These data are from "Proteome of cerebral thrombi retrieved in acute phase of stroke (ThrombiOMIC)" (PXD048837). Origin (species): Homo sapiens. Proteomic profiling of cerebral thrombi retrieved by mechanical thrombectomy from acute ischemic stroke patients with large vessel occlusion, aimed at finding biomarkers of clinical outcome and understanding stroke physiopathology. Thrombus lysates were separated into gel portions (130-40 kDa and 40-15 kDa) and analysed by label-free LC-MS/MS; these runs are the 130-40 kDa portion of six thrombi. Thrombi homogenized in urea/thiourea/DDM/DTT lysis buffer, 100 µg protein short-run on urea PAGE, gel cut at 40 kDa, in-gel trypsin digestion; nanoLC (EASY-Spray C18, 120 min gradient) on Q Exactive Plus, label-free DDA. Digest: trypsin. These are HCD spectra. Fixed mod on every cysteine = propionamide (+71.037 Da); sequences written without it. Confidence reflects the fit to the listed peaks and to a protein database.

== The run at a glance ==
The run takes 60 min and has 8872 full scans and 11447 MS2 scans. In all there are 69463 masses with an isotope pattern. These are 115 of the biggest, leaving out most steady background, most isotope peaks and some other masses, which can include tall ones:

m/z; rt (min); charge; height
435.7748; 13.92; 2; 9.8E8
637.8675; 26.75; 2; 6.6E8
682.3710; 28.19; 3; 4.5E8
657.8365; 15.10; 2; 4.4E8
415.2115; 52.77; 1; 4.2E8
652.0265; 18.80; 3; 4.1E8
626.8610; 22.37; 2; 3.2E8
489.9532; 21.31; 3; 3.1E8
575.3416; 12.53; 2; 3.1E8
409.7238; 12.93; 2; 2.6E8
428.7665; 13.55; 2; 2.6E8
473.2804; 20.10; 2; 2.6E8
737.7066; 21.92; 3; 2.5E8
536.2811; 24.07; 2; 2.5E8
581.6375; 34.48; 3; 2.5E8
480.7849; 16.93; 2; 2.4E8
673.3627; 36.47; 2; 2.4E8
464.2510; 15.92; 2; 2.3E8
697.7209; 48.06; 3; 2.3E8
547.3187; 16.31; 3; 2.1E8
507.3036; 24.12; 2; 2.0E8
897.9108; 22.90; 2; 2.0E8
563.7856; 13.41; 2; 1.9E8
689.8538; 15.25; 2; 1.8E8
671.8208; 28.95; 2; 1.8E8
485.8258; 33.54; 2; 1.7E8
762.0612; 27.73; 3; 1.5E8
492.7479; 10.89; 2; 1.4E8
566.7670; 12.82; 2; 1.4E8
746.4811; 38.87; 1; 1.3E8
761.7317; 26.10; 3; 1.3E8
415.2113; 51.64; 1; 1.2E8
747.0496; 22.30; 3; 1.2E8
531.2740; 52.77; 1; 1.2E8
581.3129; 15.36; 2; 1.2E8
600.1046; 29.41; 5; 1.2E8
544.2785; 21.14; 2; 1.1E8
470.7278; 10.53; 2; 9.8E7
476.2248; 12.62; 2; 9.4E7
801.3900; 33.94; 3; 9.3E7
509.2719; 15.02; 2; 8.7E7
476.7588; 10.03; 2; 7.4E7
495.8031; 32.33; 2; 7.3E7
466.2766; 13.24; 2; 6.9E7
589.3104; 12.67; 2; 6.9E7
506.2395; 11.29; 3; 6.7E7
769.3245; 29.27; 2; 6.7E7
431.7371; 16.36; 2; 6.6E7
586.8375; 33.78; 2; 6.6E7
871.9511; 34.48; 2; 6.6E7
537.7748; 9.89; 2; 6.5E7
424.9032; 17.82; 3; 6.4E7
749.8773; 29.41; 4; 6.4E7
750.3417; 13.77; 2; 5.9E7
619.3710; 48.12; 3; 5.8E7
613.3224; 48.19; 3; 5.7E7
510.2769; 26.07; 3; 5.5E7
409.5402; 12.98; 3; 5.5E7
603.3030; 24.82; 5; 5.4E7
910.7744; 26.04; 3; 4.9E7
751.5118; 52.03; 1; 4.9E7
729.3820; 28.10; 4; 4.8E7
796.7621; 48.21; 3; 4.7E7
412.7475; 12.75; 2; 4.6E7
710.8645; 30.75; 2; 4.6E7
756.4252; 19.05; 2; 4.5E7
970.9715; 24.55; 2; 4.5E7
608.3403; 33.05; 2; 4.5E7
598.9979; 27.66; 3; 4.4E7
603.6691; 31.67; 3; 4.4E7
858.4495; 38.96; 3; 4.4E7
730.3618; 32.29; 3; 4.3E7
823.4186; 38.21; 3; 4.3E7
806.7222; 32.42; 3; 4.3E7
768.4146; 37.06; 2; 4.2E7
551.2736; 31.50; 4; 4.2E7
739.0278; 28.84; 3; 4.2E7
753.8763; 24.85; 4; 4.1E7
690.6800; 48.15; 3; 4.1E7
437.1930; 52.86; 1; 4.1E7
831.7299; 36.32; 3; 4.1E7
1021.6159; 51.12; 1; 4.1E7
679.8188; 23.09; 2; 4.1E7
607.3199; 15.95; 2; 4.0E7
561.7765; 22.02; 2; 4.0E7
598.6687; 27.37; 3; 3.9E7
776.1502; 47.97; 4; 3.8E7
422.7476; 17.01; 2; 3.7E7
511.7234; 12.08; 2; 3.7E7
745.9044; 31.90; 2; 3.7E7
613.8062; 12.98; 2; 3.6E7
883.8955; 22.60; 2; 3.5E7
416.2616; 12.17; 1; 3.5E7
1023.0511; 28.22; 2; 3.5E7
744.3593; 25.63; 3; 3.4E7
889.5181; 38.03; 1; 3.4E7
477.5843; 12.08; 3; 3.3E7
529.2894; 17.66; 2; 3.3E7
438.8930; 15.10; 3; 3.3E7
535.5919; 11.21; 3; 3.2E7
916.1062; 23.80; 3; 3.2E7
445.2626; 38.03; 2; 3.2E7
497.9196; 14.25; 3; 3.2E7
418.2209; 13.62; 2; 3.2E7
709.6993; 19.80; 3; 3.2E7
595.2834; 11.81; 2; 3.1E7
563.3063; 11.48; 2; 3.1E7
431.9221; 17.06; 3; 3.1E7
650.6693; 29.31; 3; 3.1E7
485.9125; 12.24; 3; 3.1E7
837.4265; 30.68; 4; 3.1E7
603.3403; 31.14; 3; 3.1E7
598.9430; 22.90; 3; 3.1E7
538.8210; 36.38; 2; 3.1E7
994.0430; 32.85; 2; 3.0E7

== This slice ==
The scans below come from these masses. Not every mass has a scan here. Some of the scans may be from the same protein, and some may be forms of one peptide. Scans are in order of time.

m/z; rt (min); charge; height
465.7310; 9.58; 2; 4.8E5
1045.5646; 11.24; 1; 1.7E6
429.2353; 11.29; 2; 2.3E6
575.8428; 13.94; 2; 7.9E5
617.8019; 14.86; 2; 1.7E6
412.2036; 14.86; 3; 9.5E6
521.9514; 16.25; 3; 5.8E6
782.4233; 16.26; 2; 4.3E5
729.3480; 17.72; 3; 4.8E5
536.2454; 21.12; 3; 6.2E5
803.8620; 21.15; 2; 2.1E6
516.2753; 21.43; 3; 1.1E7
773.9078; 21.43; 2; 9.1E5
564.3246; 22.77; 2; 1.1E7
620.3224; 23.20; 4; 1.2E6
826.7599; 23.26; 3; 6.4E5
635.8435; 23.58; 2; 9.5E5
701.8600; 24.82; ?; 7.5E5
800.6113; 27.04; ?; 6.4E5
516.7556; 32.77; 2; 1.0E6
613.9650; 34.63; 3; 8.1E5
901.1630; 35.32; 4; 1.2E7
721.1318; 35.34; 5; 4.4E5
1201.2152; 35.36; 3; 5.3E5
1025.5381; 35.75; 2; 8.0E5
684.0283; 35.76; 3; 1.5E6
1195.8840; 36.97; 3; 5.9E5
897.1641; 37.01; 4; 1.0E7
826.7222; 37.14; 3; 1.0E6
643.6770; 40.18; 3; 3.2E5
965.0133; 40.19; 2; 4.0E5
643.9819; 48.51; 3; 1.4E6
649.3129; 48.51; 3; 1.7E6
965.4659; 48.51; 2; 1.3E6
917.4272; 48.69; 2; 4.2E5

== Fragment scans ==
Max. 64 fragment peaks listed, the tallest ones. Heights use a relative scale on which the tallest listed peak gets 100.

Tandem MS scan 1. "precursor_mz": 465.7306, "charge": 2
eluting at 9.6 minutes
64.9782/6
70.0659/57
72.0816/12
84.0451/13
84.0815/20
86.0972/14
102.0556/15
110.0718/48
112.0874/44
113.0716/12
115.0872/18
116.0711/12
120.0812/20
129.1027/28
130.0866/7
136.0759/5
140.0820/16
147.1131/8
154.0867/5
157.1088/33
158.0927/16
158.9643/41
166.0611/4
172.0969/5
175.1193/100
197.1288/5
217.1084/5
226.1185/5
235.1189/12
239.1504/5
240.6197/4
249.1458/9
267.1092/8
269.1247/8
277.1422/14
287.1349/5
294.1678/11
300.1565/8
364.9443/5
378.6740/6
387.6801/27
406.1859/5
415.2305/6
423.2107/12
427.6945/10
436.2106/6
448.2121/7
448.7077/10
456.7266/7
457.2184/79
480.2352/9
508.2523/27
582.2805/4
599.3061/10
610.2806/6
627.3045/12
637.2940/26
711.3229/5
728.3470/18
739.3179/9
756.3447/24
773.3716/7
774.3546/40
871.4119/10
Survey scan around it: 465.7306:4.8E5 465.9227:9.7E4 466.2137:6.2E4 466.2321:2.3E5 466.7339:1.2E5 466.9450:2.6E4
Fragment annotation: immonium E-H2O = 84.05 | immonium E = 102.06 | immonium H = 110.07 | immonium R-NH3 = 112.09 | immonium F = 120.08 | y1-H2O = 157.11 | y1-NH3 = 158.09 | y1 = 175.12 | b4^2 = 240.62 | internal HE = 267.11 | b2-NH3 = 277.14 | y2-NH3 = 287.13 | b2 = 294.17 | b6^2 = 378.67 | y6^2 = 387.68 | b3-NH3 = 406.19 | b3 = 423.21 | precursor-H2O^2 = 456.73 | precursor-NH3^2 = 457.22 | b4 = 480.24 | y4 = 508.25 | a5 = 599.31 | b5-NH3 = 610.28 | b5 = 627.30 | y5 = 637.29 | a6 = 728.35 | b6-NH3 = 739.32 | b6 = 756.34 | y6 = 774.35
Putative IDs: {"RHEGFER": "confident, 99%"}

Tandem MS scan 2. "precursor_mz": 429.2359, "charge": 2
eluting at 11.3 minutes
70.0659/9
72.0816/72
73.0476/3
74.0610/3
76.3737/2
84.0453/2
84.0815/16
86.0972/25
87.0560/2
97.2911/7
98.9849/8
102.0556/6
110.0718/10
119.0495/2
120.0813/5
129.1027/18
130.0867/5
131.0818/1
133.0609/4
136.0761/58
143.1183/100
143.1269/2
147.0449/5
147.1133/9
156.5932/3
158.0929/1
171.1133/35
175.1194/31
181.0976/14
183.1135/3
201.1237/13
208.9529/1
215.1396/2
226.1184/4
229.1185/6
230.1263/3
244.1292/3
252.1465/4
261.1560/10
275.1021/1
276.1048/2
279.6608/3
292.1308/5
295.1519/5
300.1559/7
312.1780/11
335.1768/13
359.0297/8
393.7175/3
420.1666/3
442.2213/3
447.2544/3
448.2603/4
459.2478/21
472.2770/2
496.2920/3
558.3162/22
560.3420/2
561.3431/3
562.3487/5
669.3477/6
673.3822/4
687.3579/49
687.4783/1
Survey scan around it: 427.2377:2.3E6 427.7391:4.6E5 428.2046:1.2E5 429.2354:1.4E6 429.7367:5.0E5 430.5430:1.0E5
Fragment annotation: immonium V = 72.08 | immonium E-H2O = 84.05 | immonium E = 102.06 | immonium H = 110.07 | immonium F = 120.08 | a2 = 143.12 | y1-NH3 = 158.09 | b2 = 171.11 | y1 = 175.12 | internal VE-CO = 201.12 | internal VE = 229.12 | y4^2 = 279.66 | y2-NH3 = 295.15 | b3 = 300.16 | y2 = 312.18 | y5-H2O^2 = 335.18 | y6^2 = 393.72 | y3-NH3 = 442.22 | y3 = 459.25 | y4 = 558.32 | y5-H2O = 669.35 | y5 = 687.36
Putative IDs: {"AVEVFHR": "confident, 99%"}

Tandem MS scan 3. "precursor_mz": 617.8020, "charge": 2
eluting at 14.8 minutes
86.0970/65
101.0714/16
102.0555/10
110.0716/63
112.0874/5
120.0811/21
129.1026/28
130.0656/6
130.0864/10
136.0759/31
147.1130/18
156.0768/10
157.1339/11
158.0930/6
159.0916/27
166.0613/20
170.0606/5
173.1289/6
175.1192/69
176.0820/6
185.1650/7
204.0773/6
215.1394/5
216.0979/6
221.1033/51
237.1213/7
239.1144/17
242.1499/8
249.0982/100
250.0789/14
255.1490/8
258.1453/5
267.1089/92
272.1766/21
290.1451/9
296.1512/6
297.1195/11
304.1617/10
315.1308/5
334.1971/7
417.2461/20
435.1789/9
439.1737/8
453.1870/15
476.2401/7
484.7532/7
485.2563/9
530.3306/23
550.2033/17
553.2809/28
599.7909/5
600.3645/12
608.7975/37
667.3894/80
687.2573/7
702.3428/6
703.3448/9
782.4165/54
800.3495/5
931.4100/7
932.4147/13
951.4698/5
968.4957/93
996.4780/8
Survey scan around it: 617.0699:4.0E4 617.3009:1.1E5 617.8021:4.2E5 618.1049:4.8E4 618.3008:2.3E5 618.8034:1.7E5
Fragment annotation: immonium L/I = 86.10 | a1 = 102.06 | immonium H = 110.07 | immonium R-NH3 = 112.09 | y1-NH3 = 158.09 | immonium W = 159.09 | y1 = 175.12 | a2 = 239.11 | b2-H2O = 249.10 | b2 = 267.11 | y2 = 304.16 | y5^2 = 334.20 | y3 = 417.25 | b3-H2O = 435.18 | internal HWD = 439.17 | b3 = 453.19 | y7-NH3^2 = 476.24 | y7^2 = 484.75 | y7^2 M+1 = 485.26 | y4 = 530.33 | b4-H2O = 550.20 | y8^2 = 553.28 | precursor-H2O^2 = 608.80 | y5 = 667.39 | b5-H2O = 687.26 | y6 = 782.42 | b6-H2O = 800.35 | y7-NH3 = 951.47 | y7 = 968.50
Putative IDs: {"EHWDHLLER": "confident, 99%"}

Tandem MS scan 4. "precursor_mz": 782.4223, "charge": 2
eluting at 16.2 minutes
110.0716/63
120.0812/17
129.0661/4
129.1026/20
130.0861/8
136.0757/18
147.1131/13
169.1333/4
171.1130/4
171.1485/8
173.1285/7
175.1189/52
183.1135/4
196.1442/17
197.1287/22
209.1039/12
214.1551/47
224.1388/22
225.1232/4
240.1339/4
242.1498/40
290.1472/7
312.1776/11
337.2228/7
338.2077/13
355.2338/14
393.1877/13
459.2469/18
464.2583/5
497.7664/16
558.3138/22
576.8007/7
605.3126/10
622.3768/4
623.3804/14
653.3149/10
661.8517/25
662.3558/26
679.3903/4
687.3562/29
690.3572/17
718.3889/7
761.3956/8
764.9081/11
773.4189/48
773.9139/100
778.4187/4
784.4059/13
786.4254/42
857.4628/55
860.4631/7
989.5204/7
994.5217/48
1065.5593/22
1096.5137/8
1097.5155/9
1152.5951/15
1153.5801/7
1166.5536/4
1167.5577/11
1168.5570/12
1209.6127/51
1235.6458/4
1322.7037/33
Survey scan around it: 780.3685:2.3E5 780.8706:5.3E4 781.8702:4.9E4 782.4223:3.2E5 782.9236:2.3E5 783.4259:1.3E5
Against scan 2, this peptide measures about 706.37 Da heavier. Recurring here: that scan's y1, y2, y3, y4 and y5.
Fragment annotation: immonium H = 110.07 | immonium F = 120.08 | internal LG = 171.11 | y1 = 175.12 | internal AH = 209.10 | a2 = 214.16 | b2-H2O = 224.14 | b2-NH3 = 225.12 | b2 = 242.15 | y2 = 312.18 | b3-H2O = 337.22 | b3-NH3 = 338.21 | b3 = 355.23 | y3 = 459.25 | y8^2 = 497.77 | y4 = 558.31 | y10^2 = 576.80 | y11^2 = 605.31 | y12^2 = 661.85 | y12^2 M+1 = 662.36 | y5 = 687.36 | b7-NH3 = 690.36 | y13^2 = 718.39 | b8-NH3 = 761.40 | precursor-H2O^2 = 773.42 | precursor-NH3^2 = 773.91 | b8 = 778.42 | y6 = 786.43 | y7 = 857.46 | b9-NH3 = 860.46 | y8 = 994.52 | y9 = 1065.56 | y10 = 1152.60 | y11 = 1209.61 | b12-NH3 = 1235.65 | y12 = 1322.70
Putative IDs: {"QLLGSAHAVEVFHR": "confident, 99%"}

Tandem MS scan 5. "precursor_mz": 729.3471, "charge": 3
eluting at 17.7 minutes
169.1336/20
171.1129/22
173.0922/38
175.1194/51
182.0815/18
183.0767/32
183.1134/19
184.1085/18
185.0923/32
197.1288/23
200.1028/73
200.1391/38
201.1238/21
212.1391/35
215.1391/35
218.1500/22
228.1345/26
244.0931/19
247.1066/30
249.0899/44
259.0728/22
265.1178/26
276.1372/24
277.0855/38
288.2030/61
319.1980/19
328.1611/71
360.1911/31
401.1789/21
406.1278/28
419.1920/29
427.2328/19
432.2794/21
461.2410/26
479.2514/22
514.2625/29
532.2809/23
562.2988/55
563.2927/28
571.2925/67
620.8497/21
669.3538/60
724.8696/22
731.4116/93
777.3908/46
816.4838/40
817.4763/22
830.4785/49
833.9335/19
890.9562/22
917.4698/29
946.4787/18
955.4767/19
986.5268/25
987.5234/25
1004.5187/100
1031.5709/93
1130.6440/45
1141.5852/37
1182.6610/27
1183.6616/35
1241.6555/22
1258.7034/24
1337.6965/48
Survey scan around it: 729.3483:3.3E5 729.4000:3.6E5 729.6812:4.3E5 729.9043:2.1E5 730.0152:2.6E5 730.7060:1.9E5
Fragment annotation: internal PV-CO = 169.13 | y1 = 175.12 | internal LS-H2O = 183.11 | internal PV = 197.13 | internal NL-CO = 200.14 | internal LS = 201.12 | internal NL = 228.13 | internal EN = 244.09 | a2 = 249.09 | b2-H2O = 259.07 | b2 = 277.09 | y2 = 288.20 | b3 = 406.13 | y4-NH3 = 514.26 | y9^2 = 571.29 | y11^2 = 669.35 | y12-H2O^2 = 724.87 | y6 = 731.41 | y13^2 = 777.39 | y7 = 830.48 | y14^2 = 833.93 | y15^2 = 890.96 | y16-H2O^2 = 946.48 | y16^2 = 955.48 | y8 = 1004.52 | y9 = 1141.59 | y11 = 1337.70
Putative IDs: {"M(ox)EENLSEPVHCVSLNEIR": "confident, 99%"}
Apparently also in the isolation window: AQQVSQGLDVLTAK/2 at m/z 729.40, with b2 = 200.10 | y2 = 218.15 | y3 = 319.20 | b3 = 328.16 | b4 = 427.23 | y4 = 432.28 | y8 = 816.48 | y10 = 1031.57 | y11 = 1130.64 | y12 = 1258.70

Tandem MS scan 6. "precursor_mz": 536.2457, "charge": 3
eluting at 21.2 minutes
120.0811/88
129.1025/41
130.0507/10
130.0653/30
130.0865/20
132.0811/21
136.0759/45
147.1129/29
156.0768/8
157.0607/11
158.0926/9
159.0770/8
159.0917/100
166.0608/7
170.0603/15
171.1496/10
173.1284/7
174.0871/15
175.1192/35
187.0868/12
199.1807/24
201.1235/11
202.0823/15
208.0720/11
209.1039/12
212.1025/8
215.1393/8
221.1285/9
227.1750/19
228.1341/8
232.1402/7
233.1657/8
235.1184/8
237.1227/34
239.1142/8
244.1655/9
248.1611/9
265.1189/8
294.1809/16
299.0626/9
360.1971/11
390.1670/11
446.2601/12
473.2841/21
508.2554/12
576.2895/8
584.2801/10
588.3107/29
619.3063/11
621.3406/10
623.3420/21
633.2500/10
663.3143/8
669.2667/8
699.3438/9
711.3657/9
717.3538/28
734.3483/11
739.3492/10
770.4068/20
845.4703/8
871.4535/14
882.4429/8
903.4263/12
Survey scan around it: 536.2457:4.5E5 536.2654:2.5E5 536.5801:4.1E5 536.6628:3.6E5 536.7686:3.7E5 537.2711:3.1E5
Fragment annotation: y1-NH3 = 158.09 | immonium W = 159.09 | y1 = 175.12 | y2 = 232.14 | y3 = 360.20 | b3 = 390.17 | y4 = 473.28 | y5 = 588.31 | b5 = 633.25 | y6-H2O = 699.34 | y6 = 717.35 | y7 = 903.43
Putative IDs: {"M(ox)ELNEAWEDLQGR": "confident, 99%"}

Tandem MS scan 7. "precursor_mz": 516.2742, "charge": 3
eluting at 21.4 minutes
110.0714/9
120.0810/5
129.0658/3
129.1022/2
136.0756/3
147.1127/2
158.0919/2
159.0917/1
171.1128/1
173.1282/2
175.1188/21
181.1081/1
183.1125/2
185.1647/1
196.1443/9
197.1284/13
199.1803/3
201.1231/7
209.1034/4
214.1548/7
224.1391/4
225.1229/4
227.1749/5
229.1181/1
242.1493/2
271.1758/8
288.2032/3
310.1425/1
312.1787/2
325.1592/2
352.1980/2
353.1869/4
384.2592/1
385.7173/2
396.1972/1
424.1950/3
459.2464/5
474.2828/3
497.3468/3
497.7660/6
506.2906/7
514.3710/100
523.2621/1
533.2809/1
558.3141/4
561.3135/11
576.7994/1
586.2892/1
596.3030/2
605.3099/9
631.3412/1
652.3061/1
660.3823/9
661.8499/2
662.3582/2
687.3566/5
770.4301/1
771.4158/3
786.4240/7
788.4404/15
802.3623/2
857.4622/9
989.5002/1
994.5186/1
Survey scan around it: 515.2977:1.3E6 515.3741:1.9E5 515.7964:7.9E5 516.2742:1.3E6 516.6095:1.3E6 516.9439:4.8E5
Against scan 4, this peptide measures about 17.03 Da lighter. Recurring here: scan 4's y5, y6, y7, y8, y8^2, y10^2, y11^2 and y12^2. Moved by the same mass: scan 4's b2 to 225.12.
Fragment annotation: immonium H = 110.07 | immonium F = 120.08 | y1-NH3 = 158.09 | y1 = 175.12 | a2 = 197.13 | b2 = 225.12 | y2 = 312.18 | y3 = 459.25 | y8^2 = 497.77 | y9^2 = 533.28 | y4 = 558.31 | y10^2 = 576.80 | y11-H2O^2 = 596.30 | y11^2 = 605.31 | y12^2 = 661.85 | y5 = 687.36 | y6 = 786.42 | y7 = 857.46 | b10 = 989.50 | y8 = 994.52
Putative IDs: {"(pyro)-QLLGSAHAVEVFHR": "confident, 99%"}

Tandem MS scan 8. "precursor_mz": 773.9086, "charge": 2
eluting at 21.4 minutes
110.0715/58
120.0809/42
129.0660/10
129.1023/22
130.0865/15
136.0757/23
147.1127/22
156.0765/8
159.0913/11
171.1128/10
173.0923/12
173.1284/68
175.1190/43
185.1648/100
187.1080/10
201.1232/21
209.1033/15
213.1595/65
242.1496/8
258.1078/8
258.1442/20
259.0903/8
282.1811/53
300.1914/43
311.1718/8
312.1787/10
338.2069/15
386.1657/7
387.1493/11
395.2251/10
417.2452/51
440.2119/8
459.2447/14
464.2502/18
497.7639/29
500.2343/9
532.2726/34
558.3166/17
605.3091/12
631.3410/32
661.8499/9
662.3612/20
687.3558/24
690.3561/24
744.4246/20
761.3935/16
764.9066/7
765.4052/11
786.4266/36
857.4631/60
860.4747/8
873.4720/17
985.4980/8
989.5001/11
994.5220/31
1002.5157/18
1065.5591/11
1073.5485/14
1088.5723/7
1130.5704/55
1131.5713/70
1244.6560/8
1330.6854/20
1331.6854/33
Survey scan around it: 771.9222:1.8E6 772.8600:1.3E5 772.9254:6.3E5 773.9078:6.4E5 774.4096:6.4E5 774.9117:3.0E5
Same neutral mass as scan 7, at another charge and at about the same time. The peaks in common include that scan's y4, y5, y6, y7, y8, y8^2, y11^2 and y12^2.
Fragment annotation: immonium H = 110.07 | immonium F = 120.08 | y1 = 175.12 | internal LGS = 258.14 | y2 = 312.18 | b3 = 338.21 | b4 = 395.23 | y3 = 459.24 | b5-H2O = 464.25 | y8^2 = 497.76 | y4 = 558.32 | y11^2 = 605.31 | y12^2 = 661.85 | a7 = 662.36 | y5 = 687.36 | b7 = 690.36 | b8 = 761.39 | precursor-H2O^2 = 764.91 | precursor-H2O^2 M+1 = 765.41 | y6 = 786.43 | y7 = 857.46 | b10 = 989.50 | y8 = 994.52 | y9 = 1065.56 | b11 = 1088.57
Putative IDs: {"(pyro)-QLLGSAHAVEVFHR": "confident, 99%"}

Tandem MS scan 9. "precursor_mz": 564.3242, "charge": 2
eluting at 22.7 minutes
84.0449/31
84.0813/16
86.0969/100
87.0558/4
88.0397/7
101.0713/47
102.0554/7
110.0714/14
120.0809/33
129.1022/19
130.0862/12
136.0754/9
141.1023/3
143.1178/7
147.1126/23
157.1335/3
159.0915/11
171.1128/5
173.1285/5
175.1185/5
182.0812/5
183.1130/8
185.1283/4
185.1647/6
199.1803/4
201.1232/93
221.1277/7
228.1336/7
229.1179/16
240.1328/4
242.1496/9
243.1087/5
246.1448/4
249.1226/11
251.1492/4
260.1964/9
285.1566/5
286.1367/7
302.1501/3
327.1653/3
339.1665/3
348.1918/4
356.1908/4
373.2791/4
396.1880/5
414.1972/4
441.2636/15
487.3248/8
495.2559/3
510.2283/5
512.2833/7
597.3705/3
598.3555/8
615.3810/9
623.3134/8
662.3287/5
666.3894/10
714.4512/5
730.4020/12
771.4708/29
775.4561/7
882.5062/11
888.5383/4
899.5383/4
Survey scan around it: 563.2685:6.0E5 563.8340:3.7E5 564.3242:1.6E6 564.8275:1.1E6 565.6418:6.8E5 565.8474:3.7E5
Fragment annotation: immonium Q-NH3 = 84.04 | immonium K-NH3 = 84.08 | immonium L/I = 86.10 | immonium N = 87.06 | a1 = 88.04 | immonium Q = 101.07 | y1-H2O = 129.10 | y1-NH3 = 130.09 | y1 = 147.11 | a2 = 201.12 | internal VQ = 228.13 | b2 = 229.12 | internal LQ = 242.15 | internal QN = 243.11 | y2 = 260.20 | internal QGV = 285.16 | b3-H2O = 339.17 | internal QNL = 356.19 | y3 = 373.28 | b4-H2O = 396.19 | b4 = 414.20 | y4 = 487.32 | b5-H2O = 495.26 | y5-NH3 = 598.36 | y5 = 615.38 | b6-H2O = 623.31 | y6 = 714.45 | y7 = 771.47 | y8-NH3 = 882.51
Putative IDs: {"DLQGVQNLLK": "confident, 99%"}

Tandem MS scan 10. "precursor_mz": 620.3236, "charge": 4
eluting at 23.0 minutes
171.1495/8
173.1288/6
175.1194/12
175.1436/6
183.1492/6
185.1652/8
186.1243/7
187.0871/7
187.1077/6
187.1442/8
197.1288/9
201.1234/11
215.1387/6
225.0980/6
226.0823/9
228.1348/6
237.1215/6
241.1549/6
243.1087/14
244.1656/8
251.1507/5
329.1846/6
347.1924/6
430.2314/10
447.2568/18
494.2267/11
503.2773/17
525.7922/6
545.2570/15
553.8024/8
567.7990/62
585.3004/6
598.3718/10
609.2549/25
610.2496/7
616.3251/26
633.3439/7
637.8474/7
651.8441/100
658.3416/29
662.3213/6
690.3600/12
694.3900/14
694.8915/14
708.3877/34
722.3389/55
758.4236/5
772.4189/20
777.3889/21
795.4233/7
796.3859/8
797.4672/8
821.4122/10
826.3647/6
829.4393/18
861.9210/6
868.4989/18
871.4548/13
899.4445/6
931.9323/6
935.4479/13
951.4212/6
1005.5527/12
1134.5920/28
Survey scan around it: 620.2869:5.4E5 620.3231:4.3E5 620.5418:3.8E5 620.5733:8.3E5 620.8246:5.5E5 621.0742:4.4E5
Fragment annotation: internal QN = 243.11 | y3-H2O = 329.18 | y3 = 347.19 | y4-CH4SO = 430.23 | y4 = 494.23 | b9^2 = 503.28 | y5-CH4SO = 545.26 | b10^2 = 567.80 | b5 = 585.30 | y5 = 609.25 | b11^2 = 616.33 | b12^2 = 651.84 | y6-CH4SO = 658.34 | b13^2 = 708.39 | y6 = 722.34 | b14^2 = 772.42 | y7 = 821.41 | b15^2 = 829.44 | b8 = 868.50 | y8-CH4SO = 871.45 | y8 = 935.45 | b9 = 1005.55 | b10 = 1134.59
Putative IDs: {"RLEGELVAHEPAIQNVLDM(ox)AEK": "confident, 99%"}

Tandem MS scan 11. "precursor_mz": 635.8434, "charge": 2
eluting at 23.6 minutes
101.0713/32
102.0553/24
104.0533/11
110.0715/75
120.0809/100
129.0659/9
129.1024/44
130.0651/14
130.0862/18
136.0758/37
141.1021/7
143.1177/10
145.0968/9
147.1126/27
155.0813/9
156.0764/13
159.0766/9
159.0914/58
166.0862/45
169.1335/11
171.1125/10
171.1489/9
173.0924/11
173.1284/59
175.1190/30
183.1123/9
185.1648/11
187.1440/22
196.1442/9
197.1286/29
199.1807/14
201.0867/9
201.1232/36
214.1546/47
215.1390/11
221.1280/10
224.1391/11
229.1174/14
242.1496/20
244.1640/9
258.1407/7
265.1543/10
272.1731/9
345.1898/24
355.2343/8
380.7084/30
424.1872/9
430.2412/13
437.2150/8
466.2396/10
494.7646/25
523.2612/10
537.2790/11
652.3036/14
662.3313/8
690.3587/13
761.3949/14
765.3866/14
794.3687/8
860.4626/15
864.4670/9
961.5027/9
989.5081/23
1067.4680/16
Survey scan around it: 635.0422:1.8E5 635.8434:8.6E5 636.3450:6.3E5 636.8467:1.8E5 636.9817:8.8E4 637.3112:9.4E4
Fragment annotation: a1 = 101.07 | immonium E = 102.06 | immonium H = 110.07 | immonium F = 120.08 | y1 = 166.09 | a2 = 214.15 | b2-H2O = 224.14 | b2 = 242.15 | y2 = 265.15 | b7-H2O^2 = 345.19 | b3 = 355.23 | b8-H2O^2 = 380.71 | b9-H2O^2 = 430.24 | internal HAVE = 437.22 | b10-H2O^2 = 494.76 | b7-NH3 = 690.36 | b8-NH3 = 761.39 | b9-NH3 = 860.46 | b10-NH3 = 989.51
Putative IDs: {"QLLGSAHAVEVF": "doubtful, 30%", "anything else": "leaning, 70%"}

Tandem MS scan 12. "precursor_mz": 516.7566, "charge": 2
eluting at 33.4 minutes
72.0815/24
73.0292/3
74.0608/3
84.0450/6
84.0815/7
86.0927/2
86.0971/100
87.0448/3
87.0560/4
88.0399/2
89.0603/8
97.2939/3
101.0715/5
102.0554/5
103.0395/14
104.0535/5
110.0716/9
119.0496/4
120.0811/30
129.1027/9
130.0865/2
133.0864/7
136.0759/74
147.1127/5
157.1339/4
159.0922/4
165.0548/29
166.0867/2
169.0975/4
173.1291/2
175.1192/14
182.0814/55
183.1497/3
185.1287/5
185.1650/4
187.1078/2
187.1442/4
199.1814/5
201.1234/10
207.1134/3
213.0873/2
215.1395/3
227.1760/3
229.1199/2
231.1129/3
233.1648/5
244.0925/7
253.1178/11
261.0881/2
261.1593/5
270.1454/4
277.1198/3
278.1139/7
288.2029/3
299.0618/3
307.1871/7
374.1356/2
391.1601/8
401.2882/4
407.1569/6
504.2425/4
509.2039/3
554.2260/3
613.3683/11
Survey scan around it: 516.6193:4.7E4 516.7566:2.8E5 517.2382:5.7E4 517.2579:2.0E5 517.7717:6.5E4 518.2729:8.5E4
Fragment annotation: immonium E-H2O = 84.05 | immonium L/I = 86.10 | immonium N = 87.06 | immonium E = 102.06 | immonium F = 120.08 | immonium Y = 136.08 | internal LA-CO = 157.13 | y1 = 182.08 | internal LA = 185.13 | internal LL-CO = 199.18 | internal LL = 227.18 | internal FL-CO = 233.16 | internal NE = 244.09 | y2 = 253.12 | b2-NH3 = 261.09 | internal FL = 261.16 | internal EF = 277.12 | b2 = 278.11 | internal NEF = 391.16 | b3 = 407.16 | internal NEFL = 504.24 | b4 = 554.23
Putative IDs: {"YNEFLLAY": "fairly confident, 95%"}

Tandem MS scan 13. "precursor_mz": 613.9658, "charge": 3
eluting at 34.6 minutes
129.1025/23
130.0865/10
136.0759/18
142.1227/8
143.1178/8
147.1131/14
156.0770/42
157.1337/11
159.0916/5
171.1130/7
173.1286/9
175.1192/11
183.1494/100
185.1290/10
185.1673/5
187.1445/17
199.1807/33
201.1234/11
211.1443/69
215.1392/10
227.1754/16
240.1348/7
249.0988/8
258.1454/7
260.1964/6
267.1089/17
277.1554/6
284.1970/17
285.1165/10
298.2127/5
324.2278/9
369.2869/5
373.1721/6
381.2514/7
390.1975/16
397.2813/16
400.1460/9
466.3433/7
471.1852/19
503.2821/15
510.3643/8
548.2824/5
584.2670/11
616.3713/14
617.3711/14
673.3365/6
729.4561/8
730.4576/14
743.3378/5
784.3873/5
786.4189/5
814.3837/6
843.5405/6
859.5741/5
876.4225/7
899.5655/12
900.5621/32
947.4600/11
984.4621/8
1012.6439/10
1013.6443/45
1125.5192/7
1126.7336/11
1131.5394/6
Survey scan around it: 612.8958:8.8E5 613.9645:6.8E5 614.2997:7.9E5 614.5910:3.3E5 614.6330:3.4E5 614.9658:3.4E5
Fragment annotation: y1 = 156.08 | a2 = 187.14 | b2 = 215.14 | y2-H2O = 267.11 | y2 = 285.12 | y3 = 400.15 | y4 = 471.19 | y5 = 584.27 | y7 = 784.39 | y9 = 984.46 | b10-H2O = 1125.52 | y10 = 1131.54
Putative IDs: {"ITDLEHFAESLIADEH": "confident, 99%"}

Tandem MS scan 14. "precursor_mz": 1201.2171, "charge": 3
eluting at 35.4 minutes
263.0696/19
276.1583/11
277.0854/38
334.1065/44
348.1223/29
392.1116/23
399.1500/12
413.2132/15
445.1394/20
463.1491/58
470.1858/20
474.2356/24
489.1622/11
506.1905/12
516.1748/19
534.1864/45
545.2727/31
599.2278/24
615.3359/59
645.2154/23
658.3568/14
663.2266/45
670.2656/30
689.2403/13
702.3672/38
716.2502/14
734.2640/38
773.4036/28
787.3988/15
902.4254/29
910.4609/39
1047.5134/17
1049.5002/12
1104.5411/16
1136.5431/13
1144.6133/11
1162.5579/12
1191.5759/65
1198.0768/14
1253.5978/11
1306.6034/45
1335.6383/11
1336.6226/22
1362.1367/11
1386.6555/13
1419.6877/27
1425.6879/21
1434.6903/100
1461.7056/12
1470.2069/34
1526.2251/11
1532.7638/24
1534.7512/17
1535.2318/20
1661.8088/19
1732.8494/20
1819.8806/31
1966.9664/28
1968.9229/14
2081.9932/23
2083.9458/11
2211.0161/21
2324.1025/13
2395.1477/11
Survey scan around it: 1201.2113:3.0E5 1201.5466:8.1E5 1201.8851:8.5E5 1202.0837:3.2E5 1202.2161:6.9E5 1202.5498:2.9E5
Fragment annotation: internal DM(ox) = 263.07 | y2 = 276.16 | internal M(ox)E = 277.09 | b3 = 334.11 | internal M(ox)EA = 348.12 | internal DM(ox)E = 392.11 | b4-CH4SO = 399.15 | b4-H2O = 445.14 | b4 = 463.15 | b5-CH4SO = 470.19 | internal PTFQ = 474.24 | a5 = 506.19 | b5-H2O = 516.17 | b5 = 534.19 | internal PTFQA = 545.27 | b6-CH4SO = 599.23 | y5 = 615.34 | b6-H2O = 645.22 | internal PTFQAL = 658.36 | b6 = 663.23 | b7-CH4SO = 670.27 | y6 = 702.37 | b7-H2O = 716.25 | b7 = 734.26 | y7 = 773.40 | y8 = 910.46 | y9 = 1047.51 | y10 = 1104.54 | y21^2 = 1162.56 | y11 = 1191.58 | y22^2 = 1198.08 | y23-NH3^2 = 1253.60 | y12 = 1306.60 | y24^2 = 1335.64 | y13 = 1419.69 | y26-H2O^2 = 1425.69 | y26^2 = 1434.69 | y27-NH3^2 = 1461.71 | y27^2 = 1470.21 | y28-NH3^2 = 1526.23 | y14 = 1532.76 | y15 = 1661.81 | y16 = 1732.85 | y17 = 1819.88 | y18 = 1966.97 | y19 = 2081.99 | y20 = 2211.02 | y21 = 2324.10 | y22 = 2395.15
Putative IDs: {"ADM(ox)EAEAPTFQALEDFSAELIDSGHHASPEIEK": "confident, 99%"}

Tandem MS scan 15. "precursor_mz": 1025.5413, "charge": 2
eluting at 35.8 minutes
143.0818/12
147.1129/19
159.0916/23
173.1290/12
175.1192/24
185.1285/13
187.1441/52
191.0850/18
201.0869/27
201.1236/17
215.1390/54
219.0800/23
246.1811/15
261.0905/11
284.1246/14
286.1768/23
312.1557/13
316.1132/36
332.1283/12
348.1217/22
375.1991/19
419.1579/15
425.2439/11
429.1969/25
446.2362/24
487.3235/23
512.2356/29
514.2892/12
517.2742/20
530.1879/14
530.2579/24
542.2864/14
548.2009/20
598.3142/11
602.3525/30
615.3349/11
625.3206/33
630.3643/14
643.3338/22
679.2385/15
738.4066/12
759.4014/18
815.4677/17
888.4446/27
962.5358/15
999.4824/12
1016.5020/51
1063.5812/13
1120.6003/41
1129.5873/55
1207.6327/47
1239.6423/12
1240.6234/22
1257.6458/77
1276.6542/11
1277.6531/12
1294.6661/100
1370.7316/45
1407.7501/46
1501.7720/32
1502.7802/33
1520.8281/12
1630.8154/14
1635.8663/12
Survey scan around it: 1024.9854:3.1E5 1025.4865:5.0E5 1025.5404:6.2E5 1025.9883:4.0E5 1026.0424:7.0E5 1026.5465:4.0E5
Fragment annotation: y1 = 147.11 | internal LS-CO = 173.13 | internal LA = 185.13 | a2 = 187.14 | internal AE = 201.09 | internal LS = 201.12 | b2 = 215.14 | y2 = 246.18 | b3 = 286.18 | internal AED = 316.11 | internal LAED = 429.20 | y4 = 487.32 | b5-H2O = 512.24 | y5 = 602.35 | a6 = 615.33 | b6-H2O = 625.32 | b6 = 643.33 | b7-H2O = 738.41 | y7 = 815.47 | y8 = 962.54 | y9 = 1063.58 | y10 = 1120.60 | y11 = 1207.63 | y12-H2O = 1276.65 | y12-NH3 = 1277.65 | y12 = 1294.67 | y13 = 1407.75 | y14 = 1520.83 | y15 = 1635.87
Putative IDs: {"TLAEDLLSSGTFNVDQIVK": "confident, 99%"}

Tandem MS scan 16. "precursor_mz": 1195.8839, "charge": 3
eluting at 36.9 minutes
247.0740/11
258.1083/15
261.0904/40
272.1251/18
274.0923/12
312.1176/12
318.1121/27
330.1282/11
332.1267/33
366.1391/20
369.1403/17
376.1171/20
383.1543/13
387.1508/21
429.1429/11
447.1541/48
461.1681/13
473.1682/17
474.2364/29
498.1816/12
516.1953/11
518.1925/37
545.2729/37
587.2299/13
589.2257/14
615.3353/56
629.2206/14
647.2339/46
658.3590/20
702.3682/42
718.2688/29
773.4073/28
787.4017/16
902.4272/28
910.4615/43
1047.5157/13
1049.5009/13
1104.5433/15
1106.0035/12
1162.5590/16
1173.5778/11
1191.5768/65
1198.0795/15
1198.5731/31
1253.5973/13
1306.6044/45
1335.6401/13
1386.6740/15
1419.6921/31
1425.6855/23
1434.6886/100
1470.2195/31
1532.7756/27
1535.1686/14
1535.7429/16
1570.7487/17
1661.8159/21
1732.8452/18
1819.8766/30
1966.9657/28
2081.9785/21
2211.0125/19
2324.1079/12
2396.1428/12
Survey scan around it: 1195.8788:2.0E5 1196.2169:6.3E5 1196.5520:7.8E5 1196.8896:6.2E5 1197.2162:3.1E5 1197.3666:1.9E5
Relative to scan 14, this peptide measures about 16.00 Da lighter. Shared peaks include scan 14's y19, y20, y21, y21^2, y22^2, y24^2, y26^2 and y27^2. Moved by the same mass: scan 14's b3 to 318.11, b4 to 447.15, b5 to 518.19, b6 to 647.23, b7 to 718.27.
Fragment annotation: internal DM = 247.07 | internal ME = 261.09 | internal AEA = 272.13 | internal EAE-H2O = 312.12 | b3 = 318.11 | internal EAE = 330.13 | internal MEA = 332.13 | internal DME = 376.12 | b4-H2O = 429.14 | b4 = 447.15 | internal MEAE = 461.17 | internal PTFQ = 474.24 | b5 = 518.19 | internal PTFQA = 545.27 | y5 = 615.34 | b6-H2O = 629.22 | b6 = 647.23 | internal PTFQAL = 658.36 | y6 = 702.37 | b7 = 718.27 | y7 = 773.41 | y8 = 910.46 | y9 = 1047.52 | y10 = 1104.54 | y20^2 = 1106.00 | y21^2 = 1162.56 | y11-H2O = 1173.58 | y11 = 1191.58 | y22^2 = 1198.08 | y22^2 M+1 = 1198.57 | y23-NH3^2 = 1253.60 | y12 = 1306.60 | y24^2 = 1335.64 | y13 = 1419.69 | y26-H2O^2 = 1425.69 | y26^2 = 1434.69 | y27^2 = 1470.22 | y14 = 1532.78 | y15 = 1661.82 | y16 = 1732.85 | y17 = 1819.88 | y18 = 1966.97 | y19 = 2081.98 | y20 = 2211.01 | y21 = 2324.11
Putative IDs: {"ADMEAEAPTFQALEDFSAELIDSGHHASPEIEK": "confident, 99%"}

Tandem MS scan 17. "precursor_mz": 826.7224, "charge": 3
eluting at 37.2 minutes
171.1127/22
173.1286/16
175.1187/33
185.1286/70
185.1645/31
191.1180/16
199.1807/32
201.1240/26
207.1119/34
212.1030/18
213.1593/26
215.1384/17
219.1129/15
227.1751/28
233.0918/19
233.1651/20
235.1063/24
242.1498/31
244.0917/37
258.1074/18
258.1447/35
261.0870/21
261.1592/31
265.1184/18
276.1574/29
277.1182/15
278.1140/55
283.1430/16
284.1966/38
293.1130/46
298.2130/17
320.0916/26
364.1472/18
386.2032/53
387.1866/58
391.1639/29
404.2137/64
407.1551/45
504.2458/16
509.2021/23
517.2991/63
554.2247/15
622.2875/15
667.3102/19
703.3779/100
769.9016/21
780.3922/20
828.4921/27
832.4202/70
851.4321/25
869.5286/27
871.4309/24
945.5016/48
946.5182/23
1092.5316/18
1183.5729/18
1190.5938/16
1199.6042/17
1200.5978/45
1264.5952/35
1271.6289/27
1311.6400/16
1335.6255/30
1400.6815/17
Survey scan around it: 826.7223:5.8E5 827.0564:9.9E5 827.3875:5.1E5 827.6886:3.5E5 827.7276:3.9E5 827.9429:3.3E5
Compared with scan 12, the neutral mass is about 1445.65 Da heavier. Recurring here: that scan's b2, b3 and b4.
Fragment annotation: internal LA = 185.13 | internal LL-CO = 199.18 | internal AY-CO = 207.11 | internal LL = 227.18 | internal FL-CO = 233.17 | internal AY = 235.11 | internal IQ = 242.15 | internal NE = 244.09 | internal QE = 258.11 | y2-H2O = 258.14 | b2-NH3 = 261.09 | internal FL = 261.16 | internal YE-CO = 265.12 | y2 = 276.16 | internal EF = 277.12 | b2 = 278.11 | internal YE = 293.11 | internal LLA = 298.21 | internal GDM(ox) = 320.09 | y3-H2O = 386.20 | y3-NH3 = 387.19 | internal NEF = 391.16 | y3 = 404.21 | b3 = 407.16 | internal NEFL = 504.25 | y4 = 517.30 | b4 = 554.22 | b5 = 667.31 | y5 = 703.38 | b6 = 780.39 | y6 = 832.42 | b7 = 851.43 | y7 = 945.50 | y8 = 1092.53 | y10-CH4SO = 1200.60 | y10 = 1264.60 | y11-CH4SO = 1271.63 | y11 = 1335.63
Putative IDs: {"YNEFLLAYEAGDM(ox)LEWIQEK": "confident, 99%"}

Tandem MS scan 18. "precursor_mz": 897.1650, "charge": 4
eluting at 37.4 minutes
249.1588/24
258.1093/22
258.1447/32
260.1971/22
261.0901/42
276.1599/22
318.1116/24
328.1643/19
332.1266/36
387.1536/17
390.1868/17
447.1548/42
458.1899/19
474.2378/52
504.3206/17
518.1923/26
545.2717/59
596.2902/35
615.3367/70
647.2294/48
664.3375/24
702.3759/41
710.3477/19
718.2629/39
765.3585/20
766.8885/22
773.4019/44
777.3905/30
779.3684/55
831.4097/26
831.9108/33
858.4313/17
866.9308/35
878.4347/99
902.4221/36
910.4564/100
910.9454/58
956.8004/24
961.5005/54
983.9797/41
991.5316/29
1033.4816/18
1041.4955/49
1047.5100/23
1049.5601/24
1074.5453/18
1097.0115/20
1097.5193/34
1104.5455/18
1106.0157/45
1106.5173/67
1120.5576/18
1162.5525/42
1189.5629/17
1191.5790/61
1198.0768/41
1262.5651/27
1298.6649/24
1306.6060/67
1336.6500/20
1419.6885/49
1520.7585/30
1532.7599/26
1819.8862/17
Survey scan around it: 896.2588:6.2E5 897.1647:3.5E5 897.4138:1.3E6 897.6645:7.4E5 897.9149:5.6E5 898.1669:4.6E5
The same neutral mass as scan 16, in a different charge state. Recurring here: scan 16's y11, y12, y13, y14, y17, y20^2, y21^2 and y22^2.
Fragment annotation: y2-H2O = 258.14 | internal ME = 261.09 | y2 = 276.16 | b3 = 318.11 | internal MEA = 332.13 | b4 = 447.15 | internal PTFQ = 474.24 | b5 = 518.19 | internal PTFQA = 545.27 | y11^2 = 596.29 | y5 = 615.34 | b6 = 647.23 | y6 = 702.38 | y13^2 = 710.35 | y14^2 = 766.89 | y7 = 773.40 | y15^2 = 831.41 | y15^2 M+1 = 831.91 | y16^2 = 866.93 | y8 = 910.46 | y26^3 = 956.80 | y18^2 = 983.98 | y19^2 = 1041.50 | y20-H2O^2 = 1097.01 | y20-H2O^2 M+1 = 1097.52 | y10 = 1104.55 | y20^2 = 1106.02 | y20^2 M+1 = 1106.52 | y21^2 = 1162.55 | y22-NH3^2 = 1189.56 | y11 = 1191.58 | y22^2 = 1198.08 | y12 = 1306.61 | y13 = 1419.69 | y14 = 1532.76 | y17 = 1819.89
Putative IDs: {"ADMEAEAPTFQALEDFSAELIDSGHHASPEIEK": "confident, 99%"}

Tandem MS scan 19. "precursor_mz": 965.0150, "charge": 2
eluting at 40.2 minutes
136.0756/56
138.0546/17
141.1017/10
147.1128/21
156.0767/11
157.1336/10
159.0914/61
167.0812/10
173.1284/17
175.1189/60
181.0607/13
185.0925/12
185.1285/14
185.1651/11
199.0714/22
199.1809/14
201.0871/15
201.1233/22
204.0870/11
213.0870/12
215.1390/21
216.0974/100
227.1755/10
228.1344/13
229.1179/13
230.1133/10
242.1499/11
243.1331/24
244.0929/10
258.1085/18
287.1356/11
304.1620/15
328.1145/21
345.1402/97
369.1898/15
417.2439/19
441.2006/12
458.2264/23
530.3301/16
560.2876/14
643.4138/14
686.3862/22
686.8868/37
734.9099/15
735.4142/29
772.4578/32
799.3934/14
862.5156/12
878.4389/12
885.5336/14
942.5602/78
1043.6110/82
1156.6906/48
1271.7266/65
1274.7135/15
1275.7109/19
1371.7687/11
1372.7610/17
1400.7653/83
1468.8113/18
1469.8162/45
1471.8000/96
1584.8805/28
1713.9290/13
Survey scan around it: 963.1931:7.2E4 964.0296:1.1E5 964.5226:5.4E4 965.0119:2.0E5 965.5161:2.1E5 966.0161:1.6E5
Fragment annotation: internal LA-CO = 157.13 | y1 = 175.12 | internal LA = 185.13 | b2-NH3 = 199.07 | internal IL-CO = 199.18 | internal AE = 201.09 | internal DL-CO = 201.12 | internal LT = 215.14 | b2 = 216.10 | internal IL = 227.18 | internal DL = 229.12 | internal QE-CO = 230.11 | internal EL = 243.13 | internal QE = 258.11 | y2-NH3 = 287.14 | y2 = 304.16 | b3-NH3 = 328.11 | b3 = 345.14 | y3 = 417.24 | b4-NH3 = 441.20 | b4 = 458.23 | y4 = 530.33 | y5 = 643.41 | y6 = 772.46 | y7 = 885.53 | y8 = 942.56 | y9 = 1043.61 | y10 = 1156.69 | y11 = 1271.73 | y12 = 1400.77 | y13 = 1471.80 | y14 = 1584.88 | y15 = 1713.93
Putative IDs: {"SQELAEDLTGIEILLER": "confident, 99%"}

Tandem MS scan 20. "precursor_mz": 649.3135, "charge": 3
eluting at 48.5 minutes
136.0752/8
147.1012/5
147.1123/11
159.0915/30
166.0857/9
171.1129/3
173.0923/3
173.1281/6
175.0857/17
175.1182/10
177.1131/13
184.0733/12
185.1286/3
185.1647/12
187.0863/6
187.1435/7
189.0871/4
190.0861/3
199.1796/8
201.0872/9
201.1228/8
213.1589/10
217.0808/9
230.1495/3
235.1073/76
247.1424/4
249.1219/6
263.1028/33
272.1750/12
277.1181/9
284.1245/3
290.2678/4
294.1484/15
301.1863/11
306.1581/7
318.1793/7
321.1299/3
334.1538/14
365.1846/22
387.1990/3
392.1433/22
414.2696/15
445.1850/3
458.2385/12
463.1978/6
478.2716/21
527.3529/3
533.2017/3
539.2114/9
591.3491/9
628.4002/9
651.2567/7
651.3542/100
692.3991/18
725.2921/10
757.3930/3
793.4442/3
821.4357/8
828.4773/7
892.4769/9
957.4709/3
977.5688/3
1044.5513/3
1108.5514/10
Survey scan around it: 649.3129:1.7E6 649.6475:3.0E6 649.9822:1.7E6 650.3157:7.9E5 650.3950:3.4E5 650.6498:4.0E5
Fragment annotation: y1 = 147.11 | immonium W = 159.09 | internal EA-CO = 173.09 | internal LS-CO = 173.13 | internal LA = 185.13 | internal SE-CO = 189.09 | internal EA = 201.09 | internal LS = 201.12 | internal SE = 217.08 | y2-CH4SO = 230.15 | a2 = 235.11 | b2 = 263.10 | y2-NH3 = 277.12 | y2 = 294.15 | y3-CH4SO = 301.19 | internal FW-CO = 306.16 | internal FW = 334.15 | y3 = 365.18 | internal WLS = 387.20 | b3 = 392.14 | y4-CH4SO = 414.27 | internal EFW-H2O = 445.19 | internal EFW = 463.20 | y4 = 478.27 | y5-CH4SO = 527.35 | b4 = 539.21 | y5 = 591.35 | y6-CH4SO = 628.40 | y6 = 692.40 | b5 = 725.29 | y7 = 821.44 | y8-CH4SO = 828.48 | y8 = 892.48 | y10-CH4SO = 1044.55 | y10 = 1108.55
Putative IDs: {"DFEFWLSEAETLLAM(ox)K": "confident, 99%"}

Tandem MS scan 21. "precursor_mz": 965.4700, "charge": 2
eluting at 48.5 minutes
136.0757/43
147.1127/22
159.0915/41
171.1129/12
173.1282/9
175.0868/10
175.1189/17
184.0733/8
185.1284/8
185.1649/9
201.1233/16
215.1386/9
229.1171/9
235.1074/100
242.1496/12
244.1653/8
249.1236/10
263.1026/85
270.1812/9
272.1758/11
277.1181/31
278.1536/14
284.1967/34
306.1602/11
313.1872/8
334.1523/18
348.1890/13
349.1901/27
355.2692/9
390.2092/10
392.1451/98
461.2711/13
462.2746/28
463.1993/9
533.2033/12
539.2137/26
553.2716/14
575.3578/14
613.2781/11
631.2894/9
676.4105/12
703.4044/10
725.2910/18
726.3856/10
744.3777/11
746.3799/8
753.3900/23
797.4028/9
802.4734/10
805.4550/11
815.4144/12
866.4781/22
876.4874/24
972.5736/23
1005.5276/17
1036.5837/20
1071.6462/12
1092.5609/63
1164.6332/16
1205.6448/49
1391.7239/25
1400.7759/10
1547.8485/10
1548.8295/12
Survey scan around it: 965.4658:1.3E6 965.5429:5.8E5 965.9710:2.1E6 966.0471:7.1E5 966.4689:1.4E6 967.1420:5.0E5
Compared with scan 20, the neutral mass is about 15.99 Da lighter. The peaks in common include scan 20's b2, b3, b4, b5 and y1. Moved by the same mass: scan 20's y2 to 278.15, y3 to 349.19, y4 to 462.27, y5 to 575.36, y6 to 676.41.
Fragment annotation: y1 = 147.11 | immonium W = 159.09 | internal LS-CO = 173.13 | internal LA = 185.13 | internal LS = 201.12 | internal TL = 215.14 | a2 = 235.11 | internal FE-CO = 249.12 | b2 = 263.10 | internal FE = 277.12 | y2 = 278.15 | internal FW-CO = 306.16 | internal FW = 334.15 | y3 = 349.19 | b3 = 392.15 | y4 = 462.27 | internal EFW = 463.20 | b4 = 539.21 | y5 = 575.36 | y6 = 676.41 | b5 = 725.29 | y7 = 805.46 | y8 = 876.49 | y9 = 1005.53 | y10 = 1092.56 | y11 = 1205.64 | y12 = 1391.72
Putative IDs: {"DFEFWLSEAETLLAMK": "confident, 99%"}

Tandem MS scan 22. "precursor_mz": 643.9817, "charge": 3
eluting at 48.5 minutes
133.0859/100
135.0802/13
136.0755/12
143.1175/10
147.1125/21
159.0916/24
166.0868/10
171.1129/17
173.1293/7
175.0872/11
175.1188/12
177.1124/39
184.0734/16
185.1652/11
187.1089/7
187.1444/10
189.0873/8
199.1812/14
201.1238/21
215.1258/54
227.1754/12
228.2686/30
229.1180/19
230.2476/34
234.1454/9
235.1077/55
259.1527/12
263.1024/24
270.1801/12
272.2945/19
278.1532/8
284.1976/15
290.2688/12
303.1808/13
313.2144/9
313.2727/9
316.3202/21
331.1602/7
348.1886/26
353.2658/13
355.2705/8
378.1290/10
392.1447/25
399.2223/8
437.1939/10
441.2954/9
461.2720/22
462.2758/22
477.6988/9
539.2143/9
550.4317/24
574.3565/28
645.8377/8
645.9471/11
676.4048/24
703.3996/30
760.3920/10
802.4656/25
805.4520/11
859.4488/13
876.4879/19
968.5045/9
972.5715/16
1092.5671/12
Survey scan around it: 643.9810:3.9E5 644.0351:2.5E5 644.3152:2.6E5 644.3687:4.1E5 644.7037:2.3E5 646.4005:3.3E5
Same neutral mass as scan 21, in a different charge state and at about the same time. Shared peaks include that scan's b4, y1, y2, y4, y6, y7, y8 and y10.
Fragment annotation: y1 = 147.11 | immonium W = 159.09 | a2 = 235.11 | b2 = 263.10 | y2 = 278.15 | b3 = 392.14 | y4 = 462.28 | b4 = 539.21 | y6 = 676.40 | y7 = 805.45 | y8-NH3 = 859.45 | y8 = 876.49 | y10 = 1092.57
Putative IDs: {"DFEFWLSEAETLLAMK": "confident, 99%"}

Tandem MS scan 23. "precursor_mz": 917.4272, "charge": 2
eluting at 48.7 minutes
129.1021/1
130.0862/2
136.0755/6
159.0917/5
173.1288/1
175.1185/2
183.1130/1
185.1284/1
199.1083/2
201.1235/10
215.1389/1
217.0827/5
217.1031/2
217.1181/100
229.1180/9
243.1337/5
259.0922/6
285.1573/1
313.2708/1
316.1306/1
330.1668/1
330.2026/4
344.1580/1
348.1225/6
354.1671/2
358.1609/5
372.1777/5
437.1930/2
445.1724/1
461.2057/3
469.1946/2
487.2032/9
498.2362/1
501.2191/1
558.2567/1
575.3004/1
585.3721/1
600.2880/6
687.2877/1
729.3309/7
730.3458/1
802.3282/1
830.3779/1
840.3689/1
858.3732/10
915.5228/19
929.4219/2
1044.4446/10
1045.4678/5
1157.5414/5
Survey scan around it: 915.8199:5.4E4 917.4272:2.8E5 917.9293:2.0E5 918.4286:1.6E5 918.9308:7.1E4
Fragment annotation: immonium W = 159.09 | y2-H2O = 199.11 | a2 = 201.12 | internal LE-CO = 215.14 | internal SE = 217.08 | y2 = 217.12 | b2 = 229.12 | internal LE = 243.13 | internal EE = 259.09 | internal EW = 316.13 | a3 = 330.17 | y3 = 330.20 | internal SEM = 348.12 | internal LEE-H2O = 354.17 | b3 = 358.16 | internal LEE = 372.18 | internal EEW = 445.17 | internal ISEM = 461.21 | b4-H2O = 469.19 | b4 = 487.20 | internal EELE = 501.22 | internal LEEW = 558.26 | b5 = 600.29 | b6 = 729.33 | a7 = 830.38 | b7-H2O = 840.37 | b7 = 858.37 | b8 = 1044.44 | b9 = 1157.54
Putative IDs: {"DLEELEEWISEMLPT": "confident, 99%"}

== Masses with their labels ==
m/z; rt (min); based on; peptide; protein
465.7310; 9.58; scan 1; RHEGFER; SPTA1
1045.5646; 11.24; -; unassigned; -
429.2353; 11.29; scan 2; AVEVFHR; SPTA1
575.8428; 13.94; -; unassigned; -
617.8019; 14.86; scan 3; EHWDHLLER; SPTA1
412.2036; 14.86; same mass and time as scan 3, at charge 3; EHWDHLLER; SPTA1
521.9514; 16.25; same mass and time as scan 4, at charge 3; QLLGSAHAVEVFHR; SPTA1
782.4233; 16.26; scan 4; QLLGSAHAVEVFHR; SPTA1
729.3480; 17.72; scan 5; M(ox)EENLSEPVHCVSLNEIR; SPTA1
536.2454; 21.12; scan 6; M(ox)ELNEAWEDLQGR; SPTA1
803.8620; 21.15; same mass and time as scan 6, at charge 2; M(ox)ELNEAWEDLQGR; SPTA1
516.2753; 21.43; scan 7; (pyro)-QLLGSAHAVEVFHR; SPTA1
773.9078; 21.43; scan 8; (pyro)-QLLGSAHAVEVFHR; SPTA1
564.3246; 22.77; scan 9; DLQGVQNLLK; SPTA1
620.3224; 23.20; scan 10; RLEGELVAHEPAIQNVLDM(ox)AEK; SPTA1
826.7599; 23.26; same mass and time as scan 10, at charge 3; RLEGELVAHEPAIQNVLDM(ox)AEK; SPTA1
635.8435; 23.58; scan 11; QLLGSAHAVEVF (only a guess); SPTA1, if the peptide is right
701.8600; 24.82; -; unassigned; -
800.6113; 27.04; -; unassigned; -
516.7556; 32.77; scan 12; YNEFLLAY; SPTA1
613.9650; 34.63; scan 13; ITDLEHFAESLIADEH; SPTA1
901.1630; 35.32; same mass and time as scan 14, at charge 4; ADM(ox)EAEAPTFQALEDFSAELIDSGHHASPEIEK; SPTA1
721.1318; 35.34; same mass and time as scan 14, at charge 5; ADM(ox)EAEAPTFQALEDFSAELIDSGHHASPEIEK; SPTA1
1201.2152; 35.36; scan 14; ADM(ox)EAEAPTFQALEDFSAELIDSGHHASPEIEK; SPTA1
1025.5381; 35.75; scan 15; TLAEDLLSSGTFNVDQIVK; SPTA1
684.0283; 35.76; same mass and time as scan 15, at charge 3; TLAEDLLSSGTFNVDQIVK; SPTA1
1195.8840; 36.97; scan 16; ADMEAEAPTFQALEDFSAELIDSGHHASPEIEK; SPTA1
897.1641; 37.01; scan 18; ADMEAEAPTFQALEDFSAELIDSGHHASPEIEK; SPTA1
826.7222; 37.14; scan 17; YNEFLLAYEAGDM(ox)LEWIQEK; SPTA1
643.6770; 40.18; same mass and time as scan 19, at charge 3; SQELAEDLTGIEILLER; SPTA1
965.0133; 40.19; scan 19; SQELAEDLTGIEILLER; SPTA1
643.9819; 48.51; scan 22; DFEFWLSEAETLLAMK; SPTA1
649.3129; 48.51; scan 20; DFEFWLSEAETLLAM(ox)K; SPTA1
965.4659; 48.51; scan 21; DFEFWLSEAETLLAMK; SPTA1
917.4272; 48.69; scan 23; DLEELEEWISEMLPT; SPTA1

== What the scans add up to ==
- Scans 1, 2, 3, 4, 5, 6, 7, 8, 9, 10, 12, 13, 14, 15, 16, 17, 18, 19, 20, 21, 22 and 23: 16 peptides of Spectrin alpha chain, erythrocytic 1 (SPTA1, P02549). These scans cover residues 1082-1101, 1177-1190, 1224-1230, 1265-1277, 1314-1330, 1336-1368, 1450-1465, 1508-1522, 1587-1595, 1618-1633, 1668-1686, 1744-1753, 1757-1778 and 2062-2079 of its 2419 residues. Scan 11 may belong here too.